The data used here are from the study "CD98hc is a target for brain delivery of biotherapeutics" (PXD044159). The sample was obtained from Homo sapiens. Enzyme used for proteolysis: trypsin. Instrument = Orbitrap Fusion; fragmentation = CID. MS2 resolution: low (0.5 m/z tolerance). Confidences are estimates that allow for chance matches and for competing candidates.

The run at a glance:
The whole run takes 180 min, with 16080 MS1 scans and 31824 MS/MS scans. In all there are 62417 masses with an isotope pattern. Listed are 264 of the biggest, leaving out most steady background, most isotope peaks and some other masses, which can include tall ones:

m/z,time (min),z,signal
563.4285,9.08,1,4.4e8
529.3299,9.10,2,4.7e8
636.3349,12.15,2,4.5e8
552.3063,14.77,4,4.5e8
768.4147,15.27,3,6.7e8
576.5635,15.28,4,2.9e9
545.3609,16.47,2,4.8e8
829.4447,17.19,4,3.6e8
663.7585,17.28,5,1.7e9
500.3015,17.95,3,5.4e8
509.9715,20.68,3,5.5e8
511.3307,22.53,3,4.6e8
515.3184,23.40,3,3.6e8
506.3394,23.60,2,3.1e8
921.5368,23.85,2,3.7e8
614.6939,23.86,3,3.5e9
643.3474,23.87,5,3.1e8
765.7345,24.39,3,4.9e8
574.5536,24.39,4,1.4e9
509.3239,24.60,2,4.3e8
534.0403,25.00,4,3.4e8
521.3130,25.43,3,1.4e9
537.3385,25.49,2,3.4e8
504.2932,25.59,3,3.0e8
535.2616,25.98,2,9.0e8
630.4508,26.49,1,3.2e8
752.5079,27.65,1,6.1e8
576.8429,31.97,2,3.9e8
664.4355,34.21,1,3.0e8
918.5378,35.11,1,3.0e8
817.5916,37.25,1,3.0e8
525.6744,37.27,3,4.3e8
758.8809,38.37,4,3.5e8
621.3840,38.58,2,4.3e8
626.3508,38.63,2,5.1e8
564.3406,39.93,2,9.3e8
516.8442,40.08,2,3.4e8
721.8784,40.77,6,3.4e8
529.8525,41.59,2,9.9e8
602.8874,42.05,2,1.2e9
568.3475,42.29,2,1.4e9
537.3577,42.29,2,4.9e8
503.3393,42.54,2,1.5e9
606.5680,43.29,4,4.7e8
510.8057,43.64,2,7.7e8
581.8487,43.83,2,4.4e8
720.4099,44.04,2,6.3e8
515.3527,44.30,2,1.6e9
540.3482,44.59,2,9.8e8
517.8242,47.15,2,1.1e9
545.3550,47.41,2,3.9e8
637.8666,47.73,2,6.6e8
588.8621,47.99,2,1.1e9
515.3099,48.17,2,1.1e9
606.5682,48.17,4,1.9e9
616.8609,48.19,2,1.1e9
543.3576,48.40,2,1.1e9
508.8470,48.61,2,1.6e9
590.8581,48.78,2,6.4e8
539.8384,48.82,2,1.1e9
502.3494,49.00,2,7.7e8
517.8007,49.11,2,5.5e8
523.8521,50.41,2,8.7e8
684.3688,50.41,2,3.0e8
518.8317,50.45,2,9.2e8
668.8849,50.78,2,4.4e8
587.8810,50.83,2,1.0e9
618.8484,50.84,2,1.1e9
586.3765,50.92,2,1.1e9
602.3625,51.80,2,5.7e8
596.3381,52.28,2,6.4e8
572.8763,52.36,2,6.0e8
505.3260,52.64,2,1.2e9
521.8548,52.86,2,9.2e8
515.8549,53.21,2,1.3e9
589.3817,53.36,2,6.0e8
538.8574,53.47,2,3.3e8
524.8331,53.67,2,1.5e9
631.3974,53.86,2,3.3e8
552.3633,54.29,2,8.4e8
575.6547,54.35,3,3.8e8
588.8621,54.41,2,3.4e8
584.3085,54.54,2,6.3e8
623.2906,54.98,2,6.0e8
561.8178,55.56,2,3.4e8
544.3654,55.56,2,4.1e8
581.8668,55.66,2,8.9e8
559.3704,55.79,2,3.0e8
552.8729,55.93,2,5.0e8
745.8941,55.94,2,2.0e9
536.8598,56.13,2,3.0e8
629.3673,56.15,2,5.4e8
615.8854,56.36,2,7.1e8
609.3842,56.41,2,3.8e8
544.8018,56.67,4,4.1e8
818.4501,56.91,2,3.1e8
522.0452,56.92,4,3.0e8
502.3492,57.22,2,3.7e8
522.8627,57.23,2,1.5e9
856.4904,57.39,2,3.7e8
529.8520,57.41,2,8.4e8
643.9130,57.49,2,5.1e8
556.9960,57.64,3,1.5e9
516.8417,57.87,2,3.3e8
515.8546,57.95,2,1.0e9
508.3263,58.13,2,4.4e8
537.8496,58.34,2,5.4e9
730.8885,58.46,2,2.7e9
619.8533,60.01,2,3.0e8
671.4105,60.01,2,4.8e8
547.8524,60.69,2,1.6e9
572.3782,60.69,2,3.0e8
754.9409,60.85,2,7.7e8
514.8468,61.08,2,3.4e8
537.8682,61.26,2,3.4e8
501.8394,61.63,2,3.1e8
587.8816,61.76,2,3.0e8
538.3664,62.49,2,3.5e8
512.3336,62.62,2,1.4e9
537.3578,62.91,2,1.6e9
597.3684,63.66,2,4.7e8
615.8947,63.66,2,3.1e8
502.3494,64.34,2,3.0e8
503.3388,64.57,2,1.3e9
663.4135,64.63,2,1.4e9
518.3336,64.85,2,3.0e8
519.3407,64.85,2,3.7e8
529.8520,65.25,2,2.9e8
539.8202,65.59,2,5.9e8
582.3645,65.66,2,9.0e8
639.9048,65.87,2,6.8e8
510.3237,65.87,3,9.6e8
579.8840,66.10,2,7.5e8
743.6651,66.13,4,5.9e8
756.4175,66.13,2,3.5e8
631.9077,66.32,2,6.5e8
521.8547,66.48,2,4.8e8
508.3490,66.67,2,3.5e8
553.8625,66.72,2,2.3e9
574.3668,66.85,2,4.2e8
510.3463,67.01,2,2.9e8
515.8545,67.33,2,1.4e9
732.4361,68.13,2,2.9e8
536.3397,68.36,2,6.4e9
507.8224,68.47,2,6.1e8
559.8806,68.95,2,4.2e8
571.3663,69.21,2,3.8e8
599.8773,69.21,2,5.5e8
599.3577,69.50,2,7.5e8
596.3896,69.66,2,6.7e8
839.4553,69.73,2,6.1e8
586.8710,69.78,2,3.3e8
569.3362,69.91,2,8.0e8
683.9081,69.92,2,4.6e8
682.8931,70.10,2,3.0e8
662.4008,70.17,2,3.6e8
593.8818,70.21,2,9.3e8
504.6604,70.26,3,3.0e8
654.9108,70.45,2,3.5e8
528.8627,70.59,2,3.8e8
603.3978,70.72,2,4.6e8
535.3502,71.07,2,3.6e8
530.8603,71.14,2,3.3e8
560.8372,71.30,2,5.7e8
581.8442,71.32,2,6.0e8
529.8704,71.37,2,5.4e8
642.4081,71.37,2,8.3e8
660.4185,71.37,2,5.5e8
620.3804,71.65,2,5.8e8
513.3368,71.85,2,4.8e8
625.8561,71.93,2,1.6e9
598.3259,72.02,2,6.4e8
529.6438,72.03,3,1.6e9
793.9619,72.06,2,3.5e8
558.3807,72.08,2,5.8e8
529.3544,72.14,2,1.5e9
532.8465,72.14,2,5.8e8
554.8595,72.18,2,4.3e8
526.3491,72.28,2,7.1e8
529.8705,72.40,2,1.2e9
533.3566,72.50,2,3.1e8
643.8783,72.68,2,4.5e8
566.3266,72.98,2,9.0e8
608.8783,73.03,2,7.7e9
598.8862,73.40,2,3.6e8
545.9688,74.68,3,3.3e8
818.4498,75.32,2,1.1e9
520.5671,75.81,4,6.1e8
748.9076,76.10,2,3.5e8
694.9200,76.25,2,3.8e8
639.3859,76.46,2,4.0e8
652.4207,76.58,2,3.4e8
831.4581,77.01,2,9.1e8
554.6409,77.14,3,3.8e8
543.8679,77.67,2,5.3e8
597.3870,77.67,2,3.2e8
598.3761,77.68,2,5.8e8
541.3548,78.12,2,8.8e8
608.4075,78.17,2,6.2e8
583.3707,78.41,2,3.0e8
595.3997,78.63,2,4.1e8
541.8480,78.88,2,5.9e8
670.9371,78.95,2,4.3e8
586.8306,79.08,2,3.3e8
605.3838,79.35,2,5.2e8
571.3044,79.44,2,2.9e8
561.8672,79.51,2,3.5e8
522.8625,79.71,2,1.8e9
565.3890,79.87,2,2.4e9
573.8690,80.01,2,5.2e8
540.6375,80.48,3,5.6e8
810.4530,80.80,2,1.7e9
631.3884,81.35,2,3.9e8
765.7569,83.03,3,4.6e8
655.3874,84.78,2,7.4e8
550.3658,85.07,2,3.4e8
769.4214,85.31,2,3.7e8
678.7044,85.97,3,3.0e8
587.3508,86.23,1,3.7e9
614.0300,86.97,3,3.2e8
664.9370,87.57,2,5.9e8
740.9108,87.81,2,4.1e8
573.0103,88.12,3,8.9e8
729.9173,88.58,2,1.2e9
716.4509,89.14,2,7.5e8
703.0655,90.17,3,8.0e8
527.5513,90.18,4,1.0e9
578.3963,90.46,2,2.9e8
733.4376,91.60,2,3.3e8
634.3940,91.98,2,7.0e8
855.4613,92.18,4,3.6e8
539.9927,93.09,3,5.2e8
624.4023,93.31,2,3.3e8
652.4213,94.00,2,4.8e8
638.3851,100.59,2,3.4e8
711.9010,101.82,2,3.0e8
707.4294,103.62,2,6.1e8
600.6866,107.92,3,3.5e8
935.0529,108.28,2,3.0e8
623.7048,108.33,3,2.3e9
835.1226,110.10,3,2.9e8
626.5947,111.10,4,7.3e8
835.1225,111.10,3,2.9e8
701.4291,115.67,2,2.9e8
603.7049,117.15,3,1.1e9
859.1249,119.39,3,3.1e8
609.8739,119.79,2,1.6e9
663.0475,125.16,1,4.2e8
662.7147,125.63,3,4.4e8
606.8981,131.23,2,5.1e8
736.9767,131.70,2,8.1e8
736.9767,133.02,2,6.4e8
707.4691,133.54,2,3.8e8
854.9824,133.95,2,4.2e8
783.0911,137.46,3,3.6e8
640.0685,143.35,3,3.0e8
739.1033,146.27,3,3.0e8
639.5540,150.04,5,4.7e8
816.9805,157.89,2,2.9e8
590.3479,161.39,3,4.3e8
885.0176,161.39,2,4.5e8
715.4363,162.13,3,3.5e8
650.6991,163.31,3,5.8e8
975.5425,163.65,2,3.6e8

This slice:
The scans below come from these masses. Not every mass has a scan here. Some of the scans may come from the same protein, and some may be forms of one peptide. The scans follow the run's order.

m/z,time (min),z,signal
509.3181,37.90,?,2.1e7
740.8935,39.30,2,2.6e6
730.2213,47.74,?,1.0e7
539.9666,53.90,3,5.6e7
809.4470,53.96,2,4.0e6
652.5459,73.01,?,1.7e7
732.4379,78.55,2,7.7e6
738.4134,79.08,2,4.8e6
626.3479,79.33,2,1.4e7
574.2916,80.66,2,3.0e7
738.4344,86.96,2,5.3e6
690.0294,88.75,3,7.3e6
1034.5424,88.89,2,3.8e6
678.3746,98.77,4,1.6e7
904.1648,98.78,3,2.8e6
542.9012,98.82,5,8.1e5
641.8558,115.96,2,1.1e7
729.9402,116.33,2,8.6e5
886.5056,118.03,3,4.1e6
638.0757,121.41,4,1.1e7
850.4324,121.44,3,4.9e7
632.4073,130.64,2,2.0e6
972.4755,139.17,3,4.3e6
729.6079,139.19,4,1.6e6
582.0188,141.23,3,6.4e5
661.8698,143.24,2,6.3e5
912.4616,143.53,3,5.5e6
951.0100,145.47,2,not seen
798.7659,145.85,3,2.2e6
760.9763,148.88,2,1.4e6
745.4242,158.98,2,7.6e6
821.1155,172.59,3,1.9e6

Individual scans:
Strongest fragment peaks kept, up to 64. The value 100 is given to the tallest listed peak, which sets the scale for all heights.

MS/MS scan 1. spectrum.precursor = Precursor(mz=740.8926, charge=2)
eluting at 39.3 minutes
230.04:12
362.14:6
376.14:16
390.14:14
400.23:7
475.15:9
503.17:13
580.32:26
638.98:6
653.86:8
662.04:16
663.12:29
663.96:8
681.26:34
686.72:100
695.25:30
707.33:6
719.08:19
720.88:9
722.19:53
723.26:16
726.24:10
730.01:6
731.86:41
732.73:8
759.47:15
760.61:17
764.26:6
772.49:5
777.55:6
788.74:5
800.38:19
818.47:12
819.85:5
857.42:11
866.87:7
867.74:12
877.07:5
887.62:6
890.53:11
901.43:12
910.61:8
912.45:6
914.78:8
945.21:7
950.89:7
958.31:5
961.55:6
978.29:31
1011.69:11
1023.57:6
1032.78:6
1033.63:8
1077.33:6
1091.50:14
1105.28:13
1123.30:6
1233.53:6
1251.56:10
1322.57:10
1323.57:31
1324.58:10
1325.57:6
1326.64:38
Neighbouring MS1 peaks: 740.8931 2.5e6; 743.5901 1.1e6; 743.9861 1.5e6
ID: [+229.1629]-C[+57.0215]LC[+57.0215]HTGFK[+229.1629] (confidence 0.99)
Source protein: Fibrillin-1 (FBN1, P35555)
What each peak is: 376.14 = y1 +K[+229.1629], 580.32 = y3 +GF, 681.26 = y4 +T, 818.47 = y5 +H, 978.29 = y6 +C[+57.0215], 1091.50 = y7 +L, 390.14 = b1 +[+229.1629]-C[+57.0215], 503.17 = b2 +L, 663.12 = b3 +C[+57.0215], 901.43 = b5 +HT, 958.31 = b6 +G, 1105.28 = b7 +F, 362.14 = a1, 475.15 = a2, 1077.33 = a7, 800.38 = b4 or y5-H2O, 731.86 = parent-H2O++, 663.96 = b3 isotope

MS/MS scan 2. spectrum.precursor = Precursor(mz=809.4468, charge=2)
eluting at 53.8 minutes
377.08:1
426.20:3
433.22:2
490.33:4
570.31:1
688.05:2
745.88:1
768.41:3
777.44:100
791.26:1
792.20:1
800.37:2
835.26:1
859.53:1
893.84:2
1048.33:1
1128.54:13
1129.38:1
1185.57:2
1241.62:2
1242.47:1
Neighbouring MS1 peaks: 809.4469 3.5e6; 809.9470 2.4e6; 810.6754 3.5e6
ID: [+229.1629]-M[+15.9949]IPSLC[+57.0215]THGK[+229.1629] (confidence 0.90)
Source protein: Fibrillin-1 (FBN1, P35555)
What each peak is: 433.22 = y2 +GK[+229.1629], 570.31 = y3 +H, 1128.54 = y8, 490.33 = b2 +[+229.1629]-M[+15.9949]I, 1185.57 = b8, 1129.38 = y8 isotope

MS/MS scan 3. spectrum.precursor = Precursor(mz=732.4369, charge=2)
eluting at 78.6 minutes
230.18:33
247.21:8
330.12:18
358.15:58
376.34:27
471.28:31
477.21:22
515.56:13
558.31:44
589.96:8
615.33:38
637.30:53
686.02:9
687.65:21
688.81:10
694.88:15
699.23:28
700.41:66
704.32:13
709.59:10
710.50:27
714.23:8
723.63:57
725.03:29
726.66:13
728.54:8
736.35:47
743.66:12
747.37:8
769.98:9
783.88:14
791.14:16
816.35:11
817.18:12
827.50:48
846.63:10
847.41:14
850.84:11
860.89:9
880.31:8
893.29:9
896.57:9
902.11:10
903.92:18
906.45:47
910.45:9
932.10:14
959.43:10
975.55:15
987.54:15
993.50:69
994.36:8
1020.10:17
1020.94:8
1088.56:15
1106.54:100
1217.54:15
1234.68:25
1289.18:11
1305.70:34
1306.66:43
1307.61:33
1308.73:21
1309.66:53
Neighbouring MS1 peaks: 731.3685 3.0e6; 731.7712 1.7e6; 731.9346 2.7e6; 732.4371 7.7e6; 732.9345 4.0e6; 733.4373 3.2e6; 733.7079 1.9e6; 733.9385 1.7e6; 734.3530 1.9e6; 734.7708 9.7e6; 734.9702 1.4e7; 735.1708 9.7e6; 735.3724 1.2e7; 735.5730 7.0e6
ID: [+229.1629]-QLSGIVC[+57.0215]TK[+229.1629] (confidence 0.99)
Source protein: Fibrillin-1 (FBN1, P35555)
What each peak is: 376.34 = y1 +K[+229.1629], 477.21 = y2 +T, 637.30 = y3 +C[+57.0215], 736.35 = y4 +V, 906.45 = y6 +GI, 993.50 = y7 +S, 1106.54 = y8 +L, 358.15 = b1 +[+229.1629]-Q, 471.28 = b2 +L, 558.31 = b3 +S, 615.33 = b4 +G, 728.54 = b5 +I, 827.50 = b6 +V, 987.54 = b7 +C[+57.0215], 1088.56 = b8 +T, 330.12 = a1, 723.63 = parent-H2O++, 994.36 = y7 isotope

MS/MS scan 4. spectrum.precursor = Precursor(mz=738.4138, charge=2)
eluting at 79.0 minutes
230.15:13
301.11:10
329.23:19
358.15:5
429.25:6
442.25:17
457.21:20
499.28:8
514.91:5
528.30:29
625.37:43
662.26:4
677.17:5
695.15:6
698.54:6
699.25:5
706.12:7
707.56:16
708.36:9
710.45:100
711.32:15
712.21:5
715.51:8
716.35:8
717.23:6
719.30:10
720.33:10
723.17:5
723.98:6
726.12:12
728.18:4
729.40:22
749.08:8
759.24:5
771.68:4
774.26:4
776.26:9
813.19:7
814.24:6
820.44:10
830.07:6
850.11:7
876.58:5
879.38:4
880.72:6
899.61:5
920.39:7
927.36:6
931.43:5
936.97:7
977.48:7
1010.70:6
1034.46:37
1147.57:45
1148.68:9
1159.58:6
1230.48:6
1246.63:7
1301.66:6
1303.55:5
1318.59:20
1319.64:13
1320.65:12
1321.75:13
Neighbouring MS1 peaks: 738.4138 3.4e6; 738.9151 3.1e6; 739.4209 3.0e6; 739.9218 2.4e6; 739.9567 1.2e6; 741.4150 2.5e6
ID: [+229.1629]-VLGGGSGGITMAAR (confidence 0.99)
Source protein: Sulfide:quinone oxidoreductase, mitochondrial (SQOR, Q9Y6N5)
What each peak is: 662.26 = y6, 719.30 = y7 +G, 776.26 = y8 +G, 920.39 = y10 +GS, 977.48 = y11 +G, 1034.46 = y12 +G, 1147.57 = y13 +L, 329.23 = b1 +[+229.1629]-V, 442.25 = b2 +L, 499.28 = b3 +G, 927.36 = b9, 1159.58 = b11 +TM, 1230.48 = b12 +A, 1301.66 = b13 +A, 759.24 = y8-NH3, 301.11 = a1, 528.30 = a4, 1148.68 = y13 isotope

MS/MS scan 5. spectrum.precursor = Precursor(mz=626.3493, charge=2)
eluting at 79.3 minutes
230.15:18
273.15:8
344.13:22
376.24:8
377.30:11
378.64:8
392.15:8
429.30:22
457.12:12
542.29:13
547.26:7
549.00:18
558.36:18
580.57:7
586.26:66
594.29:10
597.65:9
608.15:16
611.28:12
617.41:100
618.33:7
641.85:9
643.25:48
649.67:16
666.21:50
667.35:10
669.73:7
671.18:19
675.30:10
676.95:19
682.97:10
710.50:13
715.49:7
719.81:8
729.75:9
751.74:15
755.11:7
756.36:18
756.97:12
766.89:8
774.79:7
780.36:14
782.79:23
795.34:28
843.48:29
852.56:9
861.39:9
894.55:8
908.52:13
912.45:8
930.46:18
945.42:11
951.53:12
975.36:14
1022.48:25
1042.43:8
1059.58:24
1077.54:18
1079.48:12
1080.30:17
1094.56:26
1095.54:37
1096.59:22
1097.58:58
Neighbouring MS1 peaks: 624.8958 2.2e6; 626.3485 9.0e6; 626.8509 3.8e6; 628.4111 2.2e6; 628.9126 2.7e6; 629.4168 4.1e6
ID: [+229.1629]-NLQ[+0.9840]GISSFR (confidence 0.99)
Source protein: Collagen alpha-2(VI) chain (COL6A2, P12110)
What each peak is: 666.21 = y6, 795.34 = y7 +Q[+0.9840], 908.52 = y8 +L, 344.13 = b1 +[+229.1629]-N, 457.12 = b2 +L, 586.26 = b3 +Q[+0.9840], 643.25 = b4 +G, 756.36 = b5 +I, 843.48 = b6 +S, 930.46 = b7 +S, 1077.54 = b8 +F, 392.15 = y3-NH3, 912.45 = b7-H2O, 1059.58 = b8-H2O, 429.30 = a2, 558.36 = a3, 617.41 = parent-H2O++, 667.35 = y6 isotope

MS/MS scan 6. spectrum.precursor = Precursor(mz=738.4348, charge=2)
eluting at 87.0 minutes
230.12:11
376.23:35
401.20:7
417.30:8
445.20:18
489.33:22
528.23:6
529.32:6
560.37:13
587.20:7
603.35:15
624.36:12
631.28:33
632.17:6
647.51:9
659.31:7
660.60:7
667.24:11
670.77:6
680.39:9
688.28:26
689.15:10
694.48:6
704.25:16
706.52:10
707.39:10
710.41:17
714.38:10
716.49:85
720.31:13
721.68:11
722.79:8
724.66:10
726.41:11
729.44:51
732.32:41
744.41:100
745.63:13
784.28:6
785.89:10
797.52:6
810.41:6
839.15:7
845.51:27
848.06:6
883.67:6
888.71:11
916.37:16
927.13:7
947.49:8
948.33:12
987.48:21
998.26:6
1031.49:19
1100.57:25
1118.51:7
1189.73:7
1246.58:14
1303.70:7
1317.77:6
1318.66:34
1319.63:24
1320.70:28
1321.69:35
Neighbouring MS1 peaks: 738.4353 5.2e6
ID: [+229.1629]-GGTWTPSALK[+229.1629] (confidence 0.99)
Source protein: Collagen alpha-2(VI) chain (COL6A2, P12110)
What each peak is: 376.23 = y1 +K[+229.1629], 489.33 = y2 +L, 560.37 = y3 +A, 647.51 = y4 +S, 744.41 = y5 +P, 845.51 = y6 +T, 1031.49 = y7 +W, 1189.73 = y9 +GT, 445.20 = b3 +[+229.1629]-GGT, 631.28 = b4 +W, 732.32 = b5 +T, 916.37 = b7 +PS, 987.48 = b8 +A, 1100.57 = b9 +L, 726.41 = y5-H2O, 714.38 = b5-H2O, 417.30 = a3, 603.35 = a4, 729.44 = parent-H2O++, 632.17 = b4 isotope

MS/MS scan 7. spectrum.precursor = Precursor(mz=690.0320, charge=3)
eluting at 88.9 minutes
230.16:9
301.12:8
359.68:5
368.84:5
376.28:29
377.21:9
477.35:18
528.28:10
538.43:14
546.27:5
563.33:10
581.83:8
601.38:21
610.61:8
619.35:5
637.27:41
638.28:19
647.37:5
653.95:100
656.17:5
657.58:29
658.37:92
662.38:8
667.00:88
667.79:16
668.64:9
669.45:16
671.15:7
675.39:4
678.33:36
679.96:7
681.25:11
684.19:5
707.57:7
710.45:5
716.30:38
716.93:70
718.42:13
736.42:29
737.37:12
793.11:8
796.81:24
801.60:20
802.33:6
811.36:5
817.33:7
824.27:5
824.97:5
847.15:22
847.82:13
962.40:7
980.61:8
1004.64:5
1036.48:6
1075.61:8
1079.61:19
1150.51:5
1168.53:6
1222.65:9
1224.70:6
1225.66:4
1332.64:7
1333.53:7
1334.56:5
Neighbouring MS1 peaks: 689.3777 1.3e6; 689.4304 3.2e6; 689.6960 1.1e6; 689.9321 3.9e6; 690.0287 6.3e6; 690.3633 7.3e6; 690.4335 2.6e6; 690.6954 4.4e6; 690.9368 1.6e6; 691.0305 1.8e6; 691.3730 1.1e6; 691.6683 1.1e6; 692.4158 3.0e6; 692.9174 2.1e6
Against scan 3, the neutral mass is about 604.21 Da heavier. Shared peaks include that scan's y1, y2, y3 and y4. Moved by the same mass: that scan's b1 to 962.40 (b6 here), b2 to 1075.61 (b7 here), b5 to 1332.64 (b10 here).
ID: [+229.1629]-QMC[+57.0215]QGQLSGIVC[+57.0215]TK[+229.1629] (confidence 0.99)
Source protein: Fibrillin-1 (FBN1, P35555)
What each peak is: 376.28 = y1 +K[+229.1629], 477.35 = y2 +T, 637.27 = y3 +C[+57.0215], 736.42 = y4 +V, 368.84 = y4++, 710.45 = y11++, 962.40 = b6, 1075.61 = b7 +L, 538.43 = b7++, 581.83 = b8++ +S, 1332.64 = b10 +GI, 667.00 = b10++, 716.30 = b11++ +V, 796.81 = b12++ +C[+57.0215], 619.35 = y3-H2O, 718.42 = y4-H2O, 817.33 = b5-NH3, 601.38 = b9-H2O++, 707.57 = b11-H2O++, 847.15 = b13++ or y13-H2O++, 684.19 = parent-H2O+++, 377.21 = y1 isotope, 638.28 = y3 isotope, 737.37 = y4 isotope, 1333.53 = b10 isotope

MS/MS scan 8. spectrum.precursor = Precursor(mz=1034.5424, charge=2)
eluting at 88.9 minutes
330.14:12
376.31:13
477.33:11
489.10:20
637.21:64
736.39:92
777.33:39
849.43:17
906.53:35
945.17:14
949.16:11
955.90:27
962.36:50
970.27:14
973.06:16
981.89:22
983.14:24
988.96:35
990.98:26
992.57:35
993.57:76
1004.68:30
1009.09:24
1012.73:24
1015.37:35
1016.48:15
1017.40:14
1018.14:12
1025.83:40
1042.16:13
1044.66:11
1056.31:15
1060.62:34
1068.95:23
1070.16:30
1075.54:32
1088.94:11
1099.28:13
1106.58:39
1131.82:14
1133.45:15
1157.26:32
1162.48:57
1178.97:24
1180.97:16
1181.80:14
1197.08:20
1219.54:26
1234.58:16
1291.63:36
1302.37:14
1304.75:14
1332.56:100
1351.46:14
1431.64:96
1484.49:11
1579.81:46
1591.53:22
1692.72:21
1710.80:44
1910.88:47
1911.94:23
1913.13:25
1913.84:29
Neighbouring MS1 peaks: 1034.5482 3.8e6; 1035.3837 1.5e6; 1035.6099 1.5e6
Same neutral mass as scan 7, at another charge and at about the same time. Recurring here: that scan's b6, b7, b10, y1, y2, y3 and y4.
ID: [+229.1629]-QMC[+57.0215]QGQLSGIVC[+57.0215]TK[+229.1629] (confidence 0.99)
Source protein: Fibrillin-1 (FBN1, P35555)
What each peak is: 376.31 = y1 +K[+229.1629], 477.33 = y2 +T, 637.21 = y3 +C[+57.0215], 736.39 = y4 +V, 849.43 = y5 +I, 906.53 = y6 +G, 993.57 = y7 +S, 1106.58 = y8 +L, 1234.58 = y9 +Q, 1291.63 = y10 +G, 1579.81 = y12 +C[+57.0215]Q, 1710.80 = y13 +M, 489.10 = b2 +[+229.1629]-QM, 777.33 = b4 +C[+57.0215]Q, 962.36 = b6 +GQ, 1075.54 = b7 +L, 1162.48 = b8 +S, 1219.54 = b9 +G, 1332.56 = b10 +I, 1431.64 = b11 +V, 1692.72 = b13 +C[+57.0215]T, 330.14 = a1, 1025.83 = parent-H2O++

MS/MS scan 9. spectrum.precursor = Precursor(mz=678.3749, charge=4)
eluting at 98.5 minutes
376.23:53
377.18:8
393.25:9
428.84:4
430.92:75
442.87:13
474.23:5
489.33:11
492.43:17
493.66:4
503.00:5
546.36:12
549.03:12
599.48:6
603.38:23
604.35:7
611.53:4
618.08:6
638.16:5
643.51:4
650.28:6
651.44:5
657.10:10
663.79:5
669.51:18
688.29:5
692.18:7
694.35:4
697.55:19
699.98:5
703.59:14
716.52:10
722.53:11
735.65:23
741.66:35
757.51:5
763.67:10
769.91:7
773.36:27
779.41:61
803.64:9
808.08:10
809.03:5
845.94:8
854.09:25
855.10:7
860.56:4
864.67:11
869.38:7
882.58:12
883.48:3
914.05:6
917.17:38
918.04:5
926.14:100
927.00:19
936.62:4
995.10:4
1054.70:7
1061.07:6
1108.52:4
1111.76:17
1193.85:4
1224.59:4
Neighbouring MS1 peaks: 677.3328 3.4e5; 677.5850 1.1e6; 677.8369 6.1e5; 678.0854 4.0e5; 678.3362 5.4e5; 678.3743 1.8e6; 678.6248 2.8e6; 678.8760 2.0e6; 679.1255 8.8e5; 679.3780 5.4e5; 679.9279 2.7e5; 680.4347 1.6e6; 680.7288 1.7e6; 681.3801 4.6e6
ID: [+229.1629]-TVHFAVVITDGHVTGSPC[+57.0215]GGIK[+229.1629] (confidence 0.99)
Source protein: Collagen alpha-2(VI) chain (COL6A2, P12110)
What each peak is: 376.23 = y1 +K[+229.1629], 489.33 = y2 +I, 546.36 = y3 +G, 603.38 = y4 +G, 860.56 = y6 +PC[+57.0215], 430.92 = y6++, 474.23 = y7++ +S, 699.98 = y12++, 808.08 = y14++ +TD, 864.67 = y15++ +I, 914.05 = y16++ +V, 393.25 = b5++, 442.87 = b6++ +V, 492.43 = b7++ +V, 549.03 = b8++ +I, 599.48 = b9++ +T, 657.10 = b10++ +D, 803.64 = b13++ +GHV, 854.09 = b14++ +T, 882.58 = b15++ +G, 926.14 = b16++ +S, 1054.70 = b18++ +PC[+57.0215], 703.59 = b18+++, 722.53 = b19+++ +G, 1111.76 = b20++ +G, 741.66 = b20+++, 779.41 = b21+++ +I, 917.17 = b16-H2O++, 377.18 = y1 isotope, 604.35 = y4 isotope

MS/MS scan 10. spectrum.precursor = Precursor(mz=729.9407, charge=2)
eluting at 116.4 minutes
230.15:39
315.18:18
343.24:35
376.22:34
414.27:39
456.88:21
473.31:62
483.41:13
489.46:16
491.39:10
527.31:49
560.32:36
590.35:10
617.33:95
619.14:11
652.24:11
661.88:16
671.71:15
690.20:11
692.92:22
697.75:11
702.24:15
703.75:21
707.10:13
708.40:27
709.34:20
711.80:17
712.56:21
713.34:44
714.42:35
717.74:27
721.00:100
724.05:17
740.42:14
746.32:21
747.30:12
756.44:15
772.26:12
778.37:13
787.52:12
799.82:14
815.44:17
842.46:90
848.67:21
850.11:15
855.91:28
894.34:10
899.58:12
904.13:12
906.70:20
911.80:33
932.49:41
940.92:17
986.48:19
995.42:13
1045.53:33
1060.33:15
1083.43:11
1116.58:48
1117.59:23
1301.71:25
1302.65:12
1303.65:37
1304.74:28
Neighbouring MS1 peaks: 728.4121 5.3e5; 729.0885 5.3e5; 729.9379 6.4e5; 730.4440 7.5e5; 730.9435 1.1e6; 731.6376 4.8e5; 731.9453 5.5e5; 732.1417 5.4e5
ID: [+229.1629]-LALWEGPSK[+229.1629] (confidence 0.99)
Source protein: FERM, ARHGEF and pleckstrin domain-containing protein 2 (FARP2, O94887)
What each peak is: 376.22 = y1 +K[+229.1629], 560.32 = y3 +PS, 617.33 = y4 +G, 746.32 = y5 +E, 932.49 = y6 +W, 1045.53 = y7 +L, 1116.58 = y8 +A, 343.24 = b1 +[+229.1629]-L, 414.27 = b2 +A, 527.31 = b3 +L, 713.34 = b4 +W, 842.46 = b5 +E, 899.58 = b6 +G, 1083.43 = b8 +PS, 315.18 = a1, 721.00 = parent-H2O++, 747.30 = y5 isotope, 1117.59 = y8 isotope

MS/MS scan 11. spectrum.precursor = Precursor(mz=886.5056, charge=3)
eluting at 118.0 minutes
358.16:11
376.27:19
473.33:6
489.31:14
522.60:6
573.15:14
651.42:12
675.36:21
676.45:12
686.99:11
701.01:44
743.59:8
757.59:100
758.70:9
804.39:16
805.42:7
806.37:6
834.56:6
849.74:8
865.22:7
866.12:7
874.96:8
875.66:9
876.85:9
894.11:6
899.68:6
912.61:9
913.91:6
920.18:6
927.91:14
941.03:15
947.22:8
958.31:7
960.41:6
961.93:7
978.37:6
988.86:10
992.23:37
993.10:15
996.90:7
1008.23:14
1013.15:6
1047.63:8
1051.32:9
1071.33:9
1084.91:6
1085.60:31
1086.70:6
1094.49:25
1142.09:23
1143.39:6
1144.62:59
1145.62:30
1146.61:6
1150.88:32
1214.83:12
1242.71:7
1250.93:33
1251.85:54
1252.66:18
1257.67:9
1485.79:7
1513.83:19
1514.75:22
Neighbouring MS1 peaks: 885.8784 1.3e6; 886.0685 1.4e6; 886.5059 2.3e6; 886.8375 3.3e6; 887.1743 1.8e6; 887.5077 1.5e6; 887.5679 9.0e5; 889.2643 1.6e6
ID: [+229.1629]-QLSSSGRPTASVIPSGVEWIK[+229.1629] (confidence 0.99)
Source protein: Sulfide:quinone oxidoreductase, mitochondrial (SQOR, Q9Y6N5)
What each peak is: 376.27 = y1 +K[+229.1629], 489.31 = y2 +I, 675.36 = y3 +W, 804.39 = y4 +E, 960.41 = y6 +GV, 1047.63 = y7 +S, 1144.62 = y8 +P, 1257.67 = y9 +I, 1514.75 = y12 +ASV, 1094.49 = y19++, 1150.88 = y20++ +L, 358.16 = b1 +[+229.1629]-Q, 473.33 = b7++, 651.42 = b11++, 701.01 = b12++ +V, 1513.83 = b13 +I, 757.59 = b13++, 849.74 = b15++ +PS, 927.91 = b17++ +GV, 992.23 = b18++ +E, 676.45 = y3 isotope, 805.42 = y4 isotope, 1145.62 = y8 isotope

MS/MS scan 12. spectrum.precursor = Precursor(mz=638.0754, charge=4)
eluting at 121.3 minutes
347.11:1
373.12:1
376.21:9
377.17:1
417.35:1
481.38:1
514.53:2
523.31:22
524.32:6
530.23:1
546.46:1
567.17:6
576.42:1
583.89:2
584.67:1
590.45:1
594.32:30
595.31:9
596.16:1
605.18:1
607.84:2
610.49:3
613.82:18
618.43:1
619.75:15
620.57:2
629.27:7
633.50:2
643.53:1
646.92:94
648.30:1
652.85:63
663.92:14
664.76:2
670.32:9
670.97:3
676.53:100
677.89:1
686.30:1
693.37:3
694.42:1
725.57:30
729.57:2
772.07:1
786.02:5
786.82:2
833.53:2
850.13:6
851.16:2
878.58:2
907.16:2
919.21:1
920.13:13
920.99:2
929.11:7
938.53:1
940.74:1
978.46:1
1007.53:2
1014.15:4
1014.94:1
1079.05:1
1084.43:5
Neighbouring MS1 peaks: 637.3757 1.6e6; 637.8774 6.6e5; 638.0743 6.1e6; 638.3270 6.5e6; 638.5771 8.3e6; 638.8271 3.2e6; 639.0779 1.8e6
ID: [+229.1629]-GWGPHC[+57.0215]EIC[+57.0215]PFQGTVAFK[+229.1629] (confidence 0.99)
Source protein: Fibrillin-1 (FBN1, P35555)
What each peak is: 376.21 = y1 +K[+229.1629], 523.31 = y2 +F, 594.32 = y3 +A, 693.37 = y4 +V, 583.89 = b8++, 663.92 = b9++ +C[+57.0215], 786.02 = b11++ +PF, 850.13 = b12++ +Q, 878.58 = b13++ +G, 929.11 = b14++ +T, 1014.15 = b16++ +VA, 920.13 = b14-H2O++, 377.17 = y1 isotope, 524.32 = y2 isotope, 595.31 = y3 isotope, 694.42 = y4 isotope

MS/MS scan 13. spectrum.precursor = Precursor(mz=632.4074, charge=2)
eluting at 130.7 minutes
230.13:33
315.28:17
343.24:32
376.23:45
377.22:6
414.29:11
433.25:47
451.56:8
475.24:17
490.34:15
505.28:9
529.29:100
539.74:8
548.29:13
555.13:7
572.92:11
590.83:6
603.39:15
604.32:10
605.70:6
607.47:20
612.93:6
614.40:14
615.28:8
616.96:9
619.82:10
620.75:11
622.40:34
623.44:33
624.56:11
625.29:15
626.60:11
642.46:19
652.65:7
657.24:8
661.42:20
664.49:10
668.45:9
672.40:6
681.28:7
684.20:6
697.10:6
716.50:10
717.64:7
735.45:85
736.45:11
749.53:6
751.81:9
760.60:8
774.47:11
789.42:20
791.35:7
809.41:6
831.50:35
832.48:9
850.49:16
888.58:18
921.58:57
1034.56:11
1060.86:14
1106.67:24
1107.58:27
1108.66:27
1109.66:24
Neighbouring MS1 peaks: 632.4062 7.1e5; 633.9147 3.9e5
ID: [+229.1629]-IADIFVK[+229.1629] (confidence 0.99)
Source protein: FYVE, RhoGEF and PH domain-containing protein 6 (FGD6, Q6ZV73)
What each peak is: 376.23 = y1 +K[+229.1629], 475.24 = y2 +V, 622.40 = y3 +F, 735.45 = y4 +I, 850.49 = y5 +D, 921.58 = y6 +A, 343.24 = b1 +[+229.1629]-I, 414.29 = b2 +A, 529.29 = b3 +D, 642.46 = b4 +I, 789.42 = b5 +F, 888.58 = b6 +V, 315.28 = a1, 614.40 = a4, 377.22 = y1 isotope, 736.45 = y4 isotope

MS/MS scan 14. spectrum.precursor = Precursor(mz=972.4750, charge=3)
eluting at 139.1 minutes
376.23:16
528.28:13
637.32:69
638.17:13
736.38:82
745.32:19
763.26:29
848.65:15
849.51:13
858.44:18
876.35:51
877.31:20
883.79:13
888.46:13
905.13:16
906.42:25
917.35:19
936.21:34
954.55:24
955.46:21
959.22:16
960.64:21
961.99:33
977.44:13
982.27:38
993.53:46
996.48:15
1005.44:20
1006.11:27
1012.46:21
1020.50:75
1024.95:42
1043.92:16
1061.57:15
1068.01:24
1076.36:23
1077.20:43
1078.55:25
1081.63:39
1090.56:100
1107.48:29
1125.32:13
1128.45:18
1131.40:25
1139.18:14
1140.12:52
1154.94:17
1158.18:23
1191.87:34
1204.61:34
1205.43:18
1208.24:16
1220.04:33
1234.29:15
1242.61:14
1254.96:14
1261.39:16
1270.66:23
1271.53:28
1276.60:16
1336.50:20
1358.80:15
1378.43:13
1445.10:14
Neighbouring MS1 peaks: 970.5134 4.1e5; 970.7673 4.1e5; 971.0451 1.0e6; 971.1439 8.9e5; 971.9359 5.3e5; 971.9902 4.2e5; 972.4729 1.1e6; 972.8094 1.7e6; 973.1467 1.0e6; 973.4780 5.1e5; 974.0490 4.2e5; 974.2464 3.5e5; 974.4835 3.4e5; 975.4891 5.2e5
Relative to scan 7, the neutral mass is about 847.33 Da heavier. The peaks in common include that scan's y1, y3 and y4. Moved by the same mass, divided by the ion's charge: scan 7's b7++ to 961.99 (b17++ here), b8++ to 1005.44 (b18++ here), b10++ to 1090.56 (b20++ here), b11++ to 1140.12 (b21++ here), b12++ to 1220.04 (b22++ here).
ID: TGPC[+57.0215]FTVISNQMC[+57.0215]QGQLSGIVC[+57.0215]TK[+229.1629] (confidence 0.99)
Source protein: Fibrillin-1 (FBN1, P35555)
What each peak is: 376.23 = y1 +K[+229.1629], 637.32 = y3 +C[+57.0215]T, 736.38 = y4 +V, 906.42 = y6 +GI, 993.53 = y7 +S, 977.44 = y15++, 1020.50 = y16++ +S, 1077.20 = y17++ +I, 763.26 = b7, 876.35 = b8 +I, 1336.50 = b12, 961.99 = b17++, 1005.44 = b18++ +S, 1090.56 = b20++ +GI, 1140.12 = b21++ +V, 1220.04 = b22++ +C[+57.0215], 1270.66 = b23++ +T, 888.46 = y6-H2O, 1068.01 = y17-H2O++, 745.32 = b7-H2O, 858.44 = b8-H2O, 996.48 = b18-H2O++, 1024.95 = b19-H2O++, 1081.63 = b20-H2O++, 638.17 = y3 isotope, 877.31 = b8 isotope

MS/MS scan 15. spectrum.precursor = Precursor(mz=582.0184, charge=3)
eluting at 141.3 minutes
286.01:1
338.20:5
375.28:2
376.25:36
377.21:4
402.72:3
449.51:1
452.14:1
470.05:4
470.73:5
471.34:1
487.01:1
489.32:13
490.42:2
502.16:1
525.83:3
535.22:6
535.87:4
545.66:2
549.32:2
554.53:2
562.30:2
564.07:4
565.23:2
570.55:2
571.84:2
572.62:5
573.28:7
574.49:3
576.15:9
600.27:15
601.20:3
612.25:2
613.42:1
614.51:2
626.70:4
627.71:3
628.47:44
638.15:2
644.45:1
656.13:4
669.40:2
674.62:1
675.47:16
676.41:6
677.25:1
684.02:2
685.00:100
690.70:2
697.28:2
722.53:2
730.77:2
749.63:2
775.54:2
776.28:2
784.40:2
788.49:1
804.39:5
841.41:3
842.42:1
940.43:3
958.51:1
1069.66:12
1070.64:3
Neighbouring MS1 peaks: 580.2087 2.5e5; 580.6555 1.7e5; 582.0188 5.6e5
Against scan 11, the neutral mass is about 913.46 Da lighter. Shared peaks include that scan's y1, y2, y3 and y4. Moved by the same mass, divided by the ion's charge: that scan's b13 to 600.27 (b4 here), b17++ to 470.73 (b8++ here), b18++ to 535.22 (b9++ here).
ID: [+229.1629]-ASVIPSGVEWIK[+229.1629] (confidence 0.99)
Source protein: Sulfide:quinone oxidoreductase, mitochondrial (SQOR, Q9Y6N5)
What each peak is: 376.25 = y1 +K[+229.1629], 489.32 = y2 +I, 675.47 = y3 +W, 338.20 = y3++, 804.39 = y4 +E, 402.72 = y4++, 722.53 = y11++, 600.27 = b4, 841.41 = b7 +PSG, 940.43 = b8 +V, 470.73 = b8++, 1069.66 = b9 +E, 535.22 = b9++, 628.47 = b10++ +W, 685.00 = b11++ +I, 576.15 = parent-H2O+++, 377.21 = y1 isotope, 490.42 = y2 isotope, 601.20 = b4 isotope, 676.41 = y3 isotope, 842.42 = b7 isotope, 1070.64 = b9 isotope

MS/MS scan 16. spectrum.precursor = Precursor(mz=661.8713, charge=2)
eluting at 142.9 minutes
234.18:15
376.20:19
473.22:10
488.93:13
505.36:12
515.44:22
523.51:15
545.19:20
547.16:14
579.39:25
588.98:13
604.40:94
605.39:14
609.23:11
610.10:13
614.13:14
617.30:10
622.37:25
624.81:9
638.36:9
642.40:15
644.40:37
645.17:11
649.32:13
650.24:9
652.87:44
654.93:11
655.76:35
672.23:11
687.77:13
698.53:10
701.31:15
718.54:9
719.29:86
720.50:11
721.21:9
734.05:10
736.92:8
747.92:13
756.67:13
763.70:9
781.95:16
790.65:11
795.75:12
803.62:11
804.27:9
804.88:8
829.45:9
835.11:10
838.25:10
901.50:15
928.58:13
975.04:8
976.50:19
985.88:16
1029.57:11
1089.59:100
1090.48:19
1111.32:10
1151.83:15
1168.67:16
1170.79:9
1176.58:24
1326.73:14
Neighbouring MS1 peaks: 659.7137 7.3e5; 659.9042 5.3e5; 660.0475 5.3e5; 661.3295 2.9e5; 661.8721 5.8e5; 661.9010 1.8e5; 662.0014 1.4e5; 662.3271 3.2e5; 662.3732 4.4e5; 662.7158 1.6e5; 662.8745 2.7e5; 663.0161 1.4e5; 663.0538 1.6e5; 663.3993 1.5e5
ID: [+229.1629]-QFVPQFISQ (confidence 0.99)
Source protein: Collagen alpha-2(VI) chain (COL6A2, P12110)
What each peak is: 234.18 = y2 +SQ, 622.37 = y5 +QFI, 719.29 = y6 +P, 505.36 = b2 +[+229.1629]-QF, 604.40 = b3 +V, 701.31 = b4 +P, 829.45 = b5 +Q, 976.50 = b6 +F, 1089.59 = b7 +I, 1176.58 = b8 +S, 652.87 = parent-H2O++, 605.39 = b3 isotope, 1090.48 = b7 isotope

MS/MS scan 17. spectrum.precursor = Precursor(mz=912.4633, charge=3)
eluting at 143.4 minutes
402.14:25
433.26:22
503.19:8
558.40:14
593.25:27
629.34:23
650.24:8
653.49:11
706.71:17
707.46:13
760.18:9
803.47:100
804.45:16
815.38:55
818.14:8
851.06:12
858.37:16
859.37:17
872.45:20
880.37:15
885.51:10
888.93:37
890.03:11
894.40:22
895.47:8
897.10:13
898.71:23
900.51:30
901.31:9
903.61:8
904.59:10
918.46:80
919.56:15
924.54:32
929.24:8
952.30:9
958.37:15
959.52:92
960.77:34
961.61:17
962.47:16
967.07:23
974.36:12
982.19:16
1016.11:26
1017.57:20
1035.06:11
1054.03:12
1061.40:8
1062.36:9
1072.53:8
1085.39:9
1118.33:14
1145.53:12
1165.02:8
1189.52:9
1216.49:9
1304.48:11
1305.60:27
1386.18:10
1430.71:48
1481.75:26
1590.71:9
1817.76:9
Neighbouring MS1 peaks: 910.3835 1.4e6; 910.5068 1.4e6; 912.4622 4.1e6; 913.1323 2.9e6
ID: [+229.1629]-SLGAAWGSPC[+57.0215]TLC[+57.0215]QVDPIC[+57.0215]GK[+229.1629] (confidence 0.99)
Source protein: Fibrillin-1 (FBN1, P35555)
What each peak is: 433.26 = y2 +GK[+229.1629], 593.25 = y3 +C[+57.0215], 803.47 = y5 +PI, 918.46 = y6 +D, 1017.57 = y7 +V, 1145.53 = y8 +Q, 1305.60 = y9 +C[+57.0215], 653.49 = y9++, 888.93 = y13++, 1054.03 = y16++ +WGS, 558.40 = b4, 629.34 = b5 +A, 815.38 = b6 +W, 872.45 = b7 +G, 959.52 = b8 +S, 1216.49 = b10 +PC[+57.0215], 1430.71 = b12 +TL, 1590.71 = b13 +C[+57.0215], 1817.76 = b15 +QV, 967.07 = b16++ +D, 1072.53 = b18++ +PI, 650.24 = b11-H2O++, 851.06 = b14-H2O++, 900.51 = b15-H2O++, 402.14 = y5++ or a2, 804.45 = y5 isotope, 919.56 = y6 isotope

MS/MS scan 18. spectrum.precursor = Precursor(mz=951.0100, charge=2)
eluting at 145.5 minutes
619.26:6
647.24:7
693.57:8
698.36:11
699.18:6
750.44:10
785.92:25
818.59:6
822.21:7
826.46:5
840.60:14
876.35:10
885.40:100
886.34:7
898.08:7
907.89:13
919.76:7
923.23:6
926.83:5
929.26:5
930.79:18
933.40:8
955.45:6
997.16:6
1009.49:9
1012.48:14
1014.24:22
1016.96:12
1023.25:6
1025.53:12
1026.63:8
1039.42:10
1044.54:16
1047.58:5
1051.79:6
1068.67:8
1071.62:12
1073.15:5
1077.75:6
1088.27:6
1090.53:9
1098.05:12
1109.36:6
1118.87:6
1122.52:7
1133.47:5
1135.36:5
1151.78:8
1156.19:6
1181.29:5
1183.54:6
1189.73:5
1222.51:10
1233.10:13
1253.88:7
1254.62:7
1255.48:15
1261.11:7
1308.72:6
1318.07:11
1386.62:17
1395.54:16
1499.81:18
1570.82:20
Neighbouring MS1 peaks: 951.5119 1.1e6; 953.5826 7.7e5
ID: none found

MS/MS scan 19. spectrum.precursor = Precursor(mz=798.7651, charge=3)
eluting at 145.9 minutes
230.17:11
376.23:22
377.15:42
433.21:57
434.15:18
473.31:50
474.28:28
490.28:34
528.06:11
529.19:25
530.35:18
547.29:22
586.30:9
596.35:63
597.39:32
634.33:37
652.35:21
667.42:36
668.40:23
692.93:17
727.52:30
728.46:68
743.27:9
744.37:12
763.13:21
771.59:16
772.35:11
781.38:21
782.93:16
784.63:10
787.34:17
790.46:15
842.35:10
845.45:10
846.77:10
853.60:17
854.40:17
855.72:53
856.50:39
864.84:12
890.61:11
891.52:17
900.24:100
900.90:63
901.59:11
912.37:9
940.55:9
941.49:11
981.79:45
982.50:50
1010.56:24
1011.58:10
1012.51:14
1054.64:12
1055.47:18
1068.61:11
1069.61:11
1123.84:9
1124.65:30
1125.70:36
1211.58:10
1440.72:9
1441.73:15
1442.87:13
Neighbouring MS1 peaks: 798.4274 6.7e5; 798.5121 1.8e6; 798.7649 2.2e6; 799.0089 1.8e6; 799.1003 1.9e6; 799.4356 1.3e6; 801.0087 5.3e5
ID: [+229.1629]-GQGLLDQISNQASWAYGK[+229.1629] (confidence 0.99)
Source protein: SEC14 domain and spectrin repeat-containing protein 1 (SESTD1, Q86VW0)
What each peak is: 376.23 = y1 +K[+229.1629], 433.21 = y2 +G, 596.35 = y3 +Y, 667.42 = y4 +A, 853.60 = y5 +W, 940.55 = y6 +S, 727.52 = y11++, 941.49 = b7, 771.59 = b13++, 864.84 = b14++ +W, 900.24 = b15++ +A, 981.79 = b16++ +Y, 855.72 = b14-H2O++, 1054.64 = b8 or y17++, 434.15 = y2 isotope, 597.39 = y3 isotope

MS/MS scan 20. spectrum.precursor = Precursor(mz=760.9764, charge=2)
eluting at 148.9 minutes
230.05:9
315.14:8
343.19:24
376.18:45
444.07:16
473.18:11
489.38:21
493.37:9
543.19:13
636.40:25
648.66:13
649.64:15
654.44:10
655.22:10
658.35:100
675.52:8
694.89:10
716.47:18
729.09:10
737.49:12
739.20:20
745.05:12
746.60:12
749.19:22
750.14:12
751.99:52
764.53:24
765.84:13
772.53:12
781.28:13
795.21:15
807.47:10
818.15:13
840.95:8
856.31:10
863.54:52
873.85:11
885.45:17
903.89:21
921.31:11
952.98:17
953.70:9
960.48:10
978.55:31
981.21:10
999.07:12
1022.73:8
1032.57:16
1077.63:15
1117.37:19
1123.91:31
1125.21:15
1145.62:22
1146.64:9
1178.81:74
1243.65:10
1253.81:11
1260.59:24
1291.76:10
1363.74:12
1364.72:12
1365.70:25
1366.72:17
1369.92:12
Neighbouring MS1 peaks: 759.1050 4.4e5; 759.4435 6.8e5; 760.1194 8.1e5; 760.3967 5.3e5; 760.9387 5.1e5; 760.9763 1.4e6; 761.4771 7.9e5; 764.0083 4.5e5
ID: [+229.1629]-LTVDVQFLK[+229.1629] (confidence 0.99)
Source protein: N-acylethanolamine-hydrolyzing acid amidase (NAAA, Q02083)
What each peak is: 376.18 = y1 +K[+229.1629], 489.38 = y2 +L, 636.40 = y3 +F, 764.53 = y4 +Q, 863.54 = y5 +V, 978.55 = y6 +D, 1077.63 = y7 +V, 1178.81 = y8 +T, 343.19 = b1 +[+229.1629]-L, 658.35 = b4 +TVD, 885.45 = b6 +VQ, 1032.57 = b7 +F, 1145.62 = b8 +L, 315.14 = a1, 751.99 = parent-H2O++, 1146.64 = b8 isotope

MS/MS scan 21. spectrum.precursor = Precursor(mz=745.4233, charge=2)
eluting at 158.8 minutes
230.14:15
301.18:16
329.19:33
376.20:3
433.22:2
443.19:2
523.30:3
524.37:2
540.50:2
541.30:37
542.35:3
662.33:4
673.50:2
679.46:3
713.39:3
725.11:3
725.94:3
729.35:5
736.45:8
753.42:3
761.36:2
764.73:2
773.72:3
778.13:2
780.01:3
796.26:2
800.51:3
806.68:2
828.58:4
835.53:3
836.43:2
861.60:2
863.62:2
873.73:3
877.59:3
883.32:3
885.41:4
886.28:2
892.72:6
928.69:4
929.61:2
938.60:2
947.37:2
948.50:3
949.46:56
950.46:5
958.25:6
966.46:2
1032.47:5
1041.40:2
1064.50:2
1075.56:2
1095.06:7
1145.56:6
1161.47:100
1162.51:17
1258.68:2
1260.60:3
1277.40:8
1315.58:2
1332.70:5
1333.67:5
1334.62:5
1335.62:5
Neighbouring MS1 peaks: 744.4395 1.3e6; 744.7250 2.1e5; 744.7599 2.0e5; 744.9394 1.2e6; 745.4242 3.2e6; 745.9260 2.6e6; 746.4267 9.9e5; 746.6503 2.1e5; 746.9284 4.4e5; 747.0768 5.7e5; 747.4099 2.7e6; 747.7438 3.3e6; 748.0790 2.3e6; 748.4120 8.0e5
ID: [+229.1629]-VPDGMVGFIIGR (confidence 0.99)
Source protein: Far upstream element-binding protein 1 (FUBP1, Q96AE4)
What each peak is: 662.33 = y6, 949.46 = y9 +GMV, 1064.50 = y10 +D, 1161.47 = y11 +P, 329.19 = b1 +[+229.1629]-V, 541.30 = b3 +PD, 729.35 = b5 +GM, 885.41 = b7 +VG, 1032.47 = b8 +F, 1145.56 = b9 +I, 1258.68 = b10 +I, 523.30 = b3-H2O, 301.18 = a1, 736.45 = parent-H2O++, 542.35 = b3 isotope, 886.28 = b7 isotope, 950.46 = y9 isotope, 1162.51 = y11 isotope

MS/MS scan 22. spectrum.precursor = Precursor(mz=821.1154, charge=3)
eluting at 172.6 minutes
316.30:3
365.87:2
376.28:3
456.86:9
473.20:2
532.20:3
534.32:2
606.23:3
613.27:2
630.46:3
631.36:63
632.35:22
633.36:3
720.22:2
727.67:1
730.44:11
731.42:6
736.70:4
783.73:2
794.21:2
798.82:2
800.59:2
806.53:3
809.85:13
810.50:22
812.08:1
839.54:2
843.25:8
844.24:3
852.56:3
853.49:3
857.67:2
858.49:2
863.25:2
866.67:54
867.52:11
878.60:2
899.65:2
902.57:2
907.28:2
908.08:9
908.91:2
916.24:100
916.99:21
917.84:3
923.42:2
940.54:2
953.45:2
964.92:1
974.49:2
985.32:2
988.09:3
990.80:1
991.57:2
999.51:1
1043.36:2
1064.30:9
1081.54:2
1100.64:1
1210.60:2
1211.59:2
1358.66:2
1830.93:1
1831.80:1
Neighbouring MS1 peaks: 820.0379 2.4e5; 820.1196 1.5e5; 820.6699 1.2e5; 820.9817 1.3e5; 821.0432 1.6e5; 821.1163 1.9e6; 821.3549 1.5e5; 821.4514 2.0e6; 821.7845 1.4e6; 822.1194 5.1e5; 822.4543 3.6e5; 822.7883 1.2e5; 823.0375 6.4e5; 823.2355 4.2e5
ID: [+229.1629]-NMGPPGGLQEFNFIVPTGK[+229.1629] (confidence 0.99)
Source protein: Far upstream element-binding protein 1 (FUBP1, Q96AE4)
What each peak is: 376.28 = y1 +K[+229.1629], 534.32 = y3 +TG, 631.36 = y4 +P, 730.44 = y5 +V, 365.87 = y5++, 916.99 = y15++, 532.20 = b3 +[+229.1629]-NMG, 953.45 = b8, 1081.54 = b9 +Q, 1210.60 = b10 +E, 606.23 = b10++, 809.85 = b13++ +FNF, 866.67 = b14++ +I, 1830.93 = b15 +V, 916.24 = b15++, 908.08 = y15-H2O++, 632.35 = y4 isotope, 731.42 = y5 isotope, 1211.59 = b10 isotope, 1831.80 = b15 isotope

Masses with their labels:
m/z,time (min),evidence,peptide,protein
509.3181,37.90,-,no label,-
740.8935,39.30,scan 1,[+229.1629]-C[+57.0215]LC[+57.0215]HTGFK[+229.1629],FBN1
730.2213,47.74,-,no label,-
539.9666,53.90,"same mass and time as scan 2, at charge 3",[+229.1629]-M[+15.9949]IPSLC[+57.0215]THGK[+229.1629],FBN1
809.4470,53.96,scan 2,[+229.1629]-M[+15.9949]IPSLC[+57.0215]THGK[+229.1629],FBN1
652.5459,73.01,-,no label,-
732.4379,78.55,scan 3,[+229.1629]-QLSGIVC[+57.0215]TK[+229.1629],FBN1
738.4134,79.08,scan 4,[+229.1629]-VLGGGSGGITMAAR,SQOR
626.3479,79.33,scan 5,[+229.1629]-NLQ[+0.9840]GISSFR,COL6A2
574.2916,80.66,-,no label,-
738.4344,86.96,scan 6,[+229.1629]-GGTWTPSALK[+229.1629],COL6A2
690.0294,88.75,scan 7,[+229.1629]-QMC[+57.0215]QGQLSGIVC[+57.0215]TK[+229.1629],FBN1
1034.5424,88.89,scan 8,[+229.1629]-QMC[+57.0215]QGQLSGIVC[+57.0215]TK[+229.1629],FBN1
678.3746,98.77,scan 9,[+229.1629]-TVHFAVVITDGHVTGSPC[+57.0215]GGIK[+229.1629],COL6A2
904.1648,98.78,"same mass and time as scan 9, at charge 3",[+229.1629]-TVHFAVVITDGHVTGSPC[+57.0215]GGIK[+229.1629],COL6A2
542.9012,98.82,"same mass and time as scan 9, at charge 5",[+229.1629]-TVHFAVVITDGHVTGSPC[+57.0215]GGIK[+229.1629],COL6A2
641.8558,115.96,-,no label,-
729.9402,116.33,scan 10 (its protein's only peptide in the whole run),[+229.1629]-LALWEGPSK[+229.1629],FARP2 (rests on one peptide)
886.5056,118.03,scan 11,[+229.1629]-QLSSSGRPTASVIPSGVEWIK[+229.1629],SQOR
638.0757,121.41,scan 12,[+229.1629]-GWGPHC[+57.0215]EIC[+57.0215]PFQGTVAFK[+229.1629],FBN1
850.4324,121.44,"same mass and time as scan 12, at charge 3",[+229.1629]-GWGPHC[+57.0215]EIC[+57.0215]PFQGTVAFK[+229.1629],FBN1
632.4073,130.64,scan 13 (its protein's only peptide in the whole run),[+229.1629]-IADIFVK[+229.1629],FGD6 (rests on one peptide)
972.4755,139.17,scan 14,TGPC[+57.0215]FTVISNQMC[+57.0215]QGQLSGIVC[+57.0215]TK[+229.1629],FBN1
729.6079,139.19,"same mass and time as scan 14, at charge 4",TGPC[+57.0215]FTVISNQMC[+57.0215]QGQLSGIVC[+57.0215]TK[+229.1629],FBN1
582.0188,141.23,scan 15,[+229.1629]-ASVIPSGVEWIK[+229.1629],SQOR
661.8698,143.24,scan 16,[+229.1629]-QFVPQFISQ,COL6A2
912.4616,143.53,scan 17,[+229.1629]-SLGAAWGSPC[+57.0215]TLC[+57.0215]QVDPIC[+57.0215]GK[+229.1629],FBN1
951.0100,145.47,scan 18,no label,-
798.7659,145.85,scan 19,[+229.1629]-GQGLLDQISNQASWAYGK[+229.1629],SESTD1
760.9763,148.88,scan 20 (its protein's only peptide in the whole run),[+229.1629]-LTVDVQFLK[+229.1629],NAAA (rests on one peptide)
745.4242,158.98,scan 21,[+229.1629]-VPDGMVGFIIGR,FUBP1
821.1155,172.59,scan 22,[+229.1629]-NMGPPGGLQEFNFIVPTGK[+229.1629],FUBP1

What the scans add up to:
- Scans 1, 2, 3, 7, 8, 12, 14 and 17: 7 peptides of Fibrillin-1 (FBN1, P35555). These scans cover residues 183-206, 878-898, 1034-1043, 1874-1881 and 2370-2387 of its 2871 residues.
- Scans 4, 11 and 15: 3 peptides of Sulfide:quinone oxidoreductase, mitochondrial (SQOR, Q9Y6N5). These scans cover residues 48-61 and 95-115 of its 450 residues.
- Scans 5, 6, 9 and 16: 4 peptides of Collagen alpha-2(VI) chain (COL6A2, P12110). These scans cover residues 72-80, 121-129, 153-174 and 699-708 of its 1019 residues.
- Scans 21 and 22: 2 peptides of Far upstream element-binding protein 1 (FUBP1, Q96AE4). These scans cover residues 107-118 and 369-387 of its 644 residues.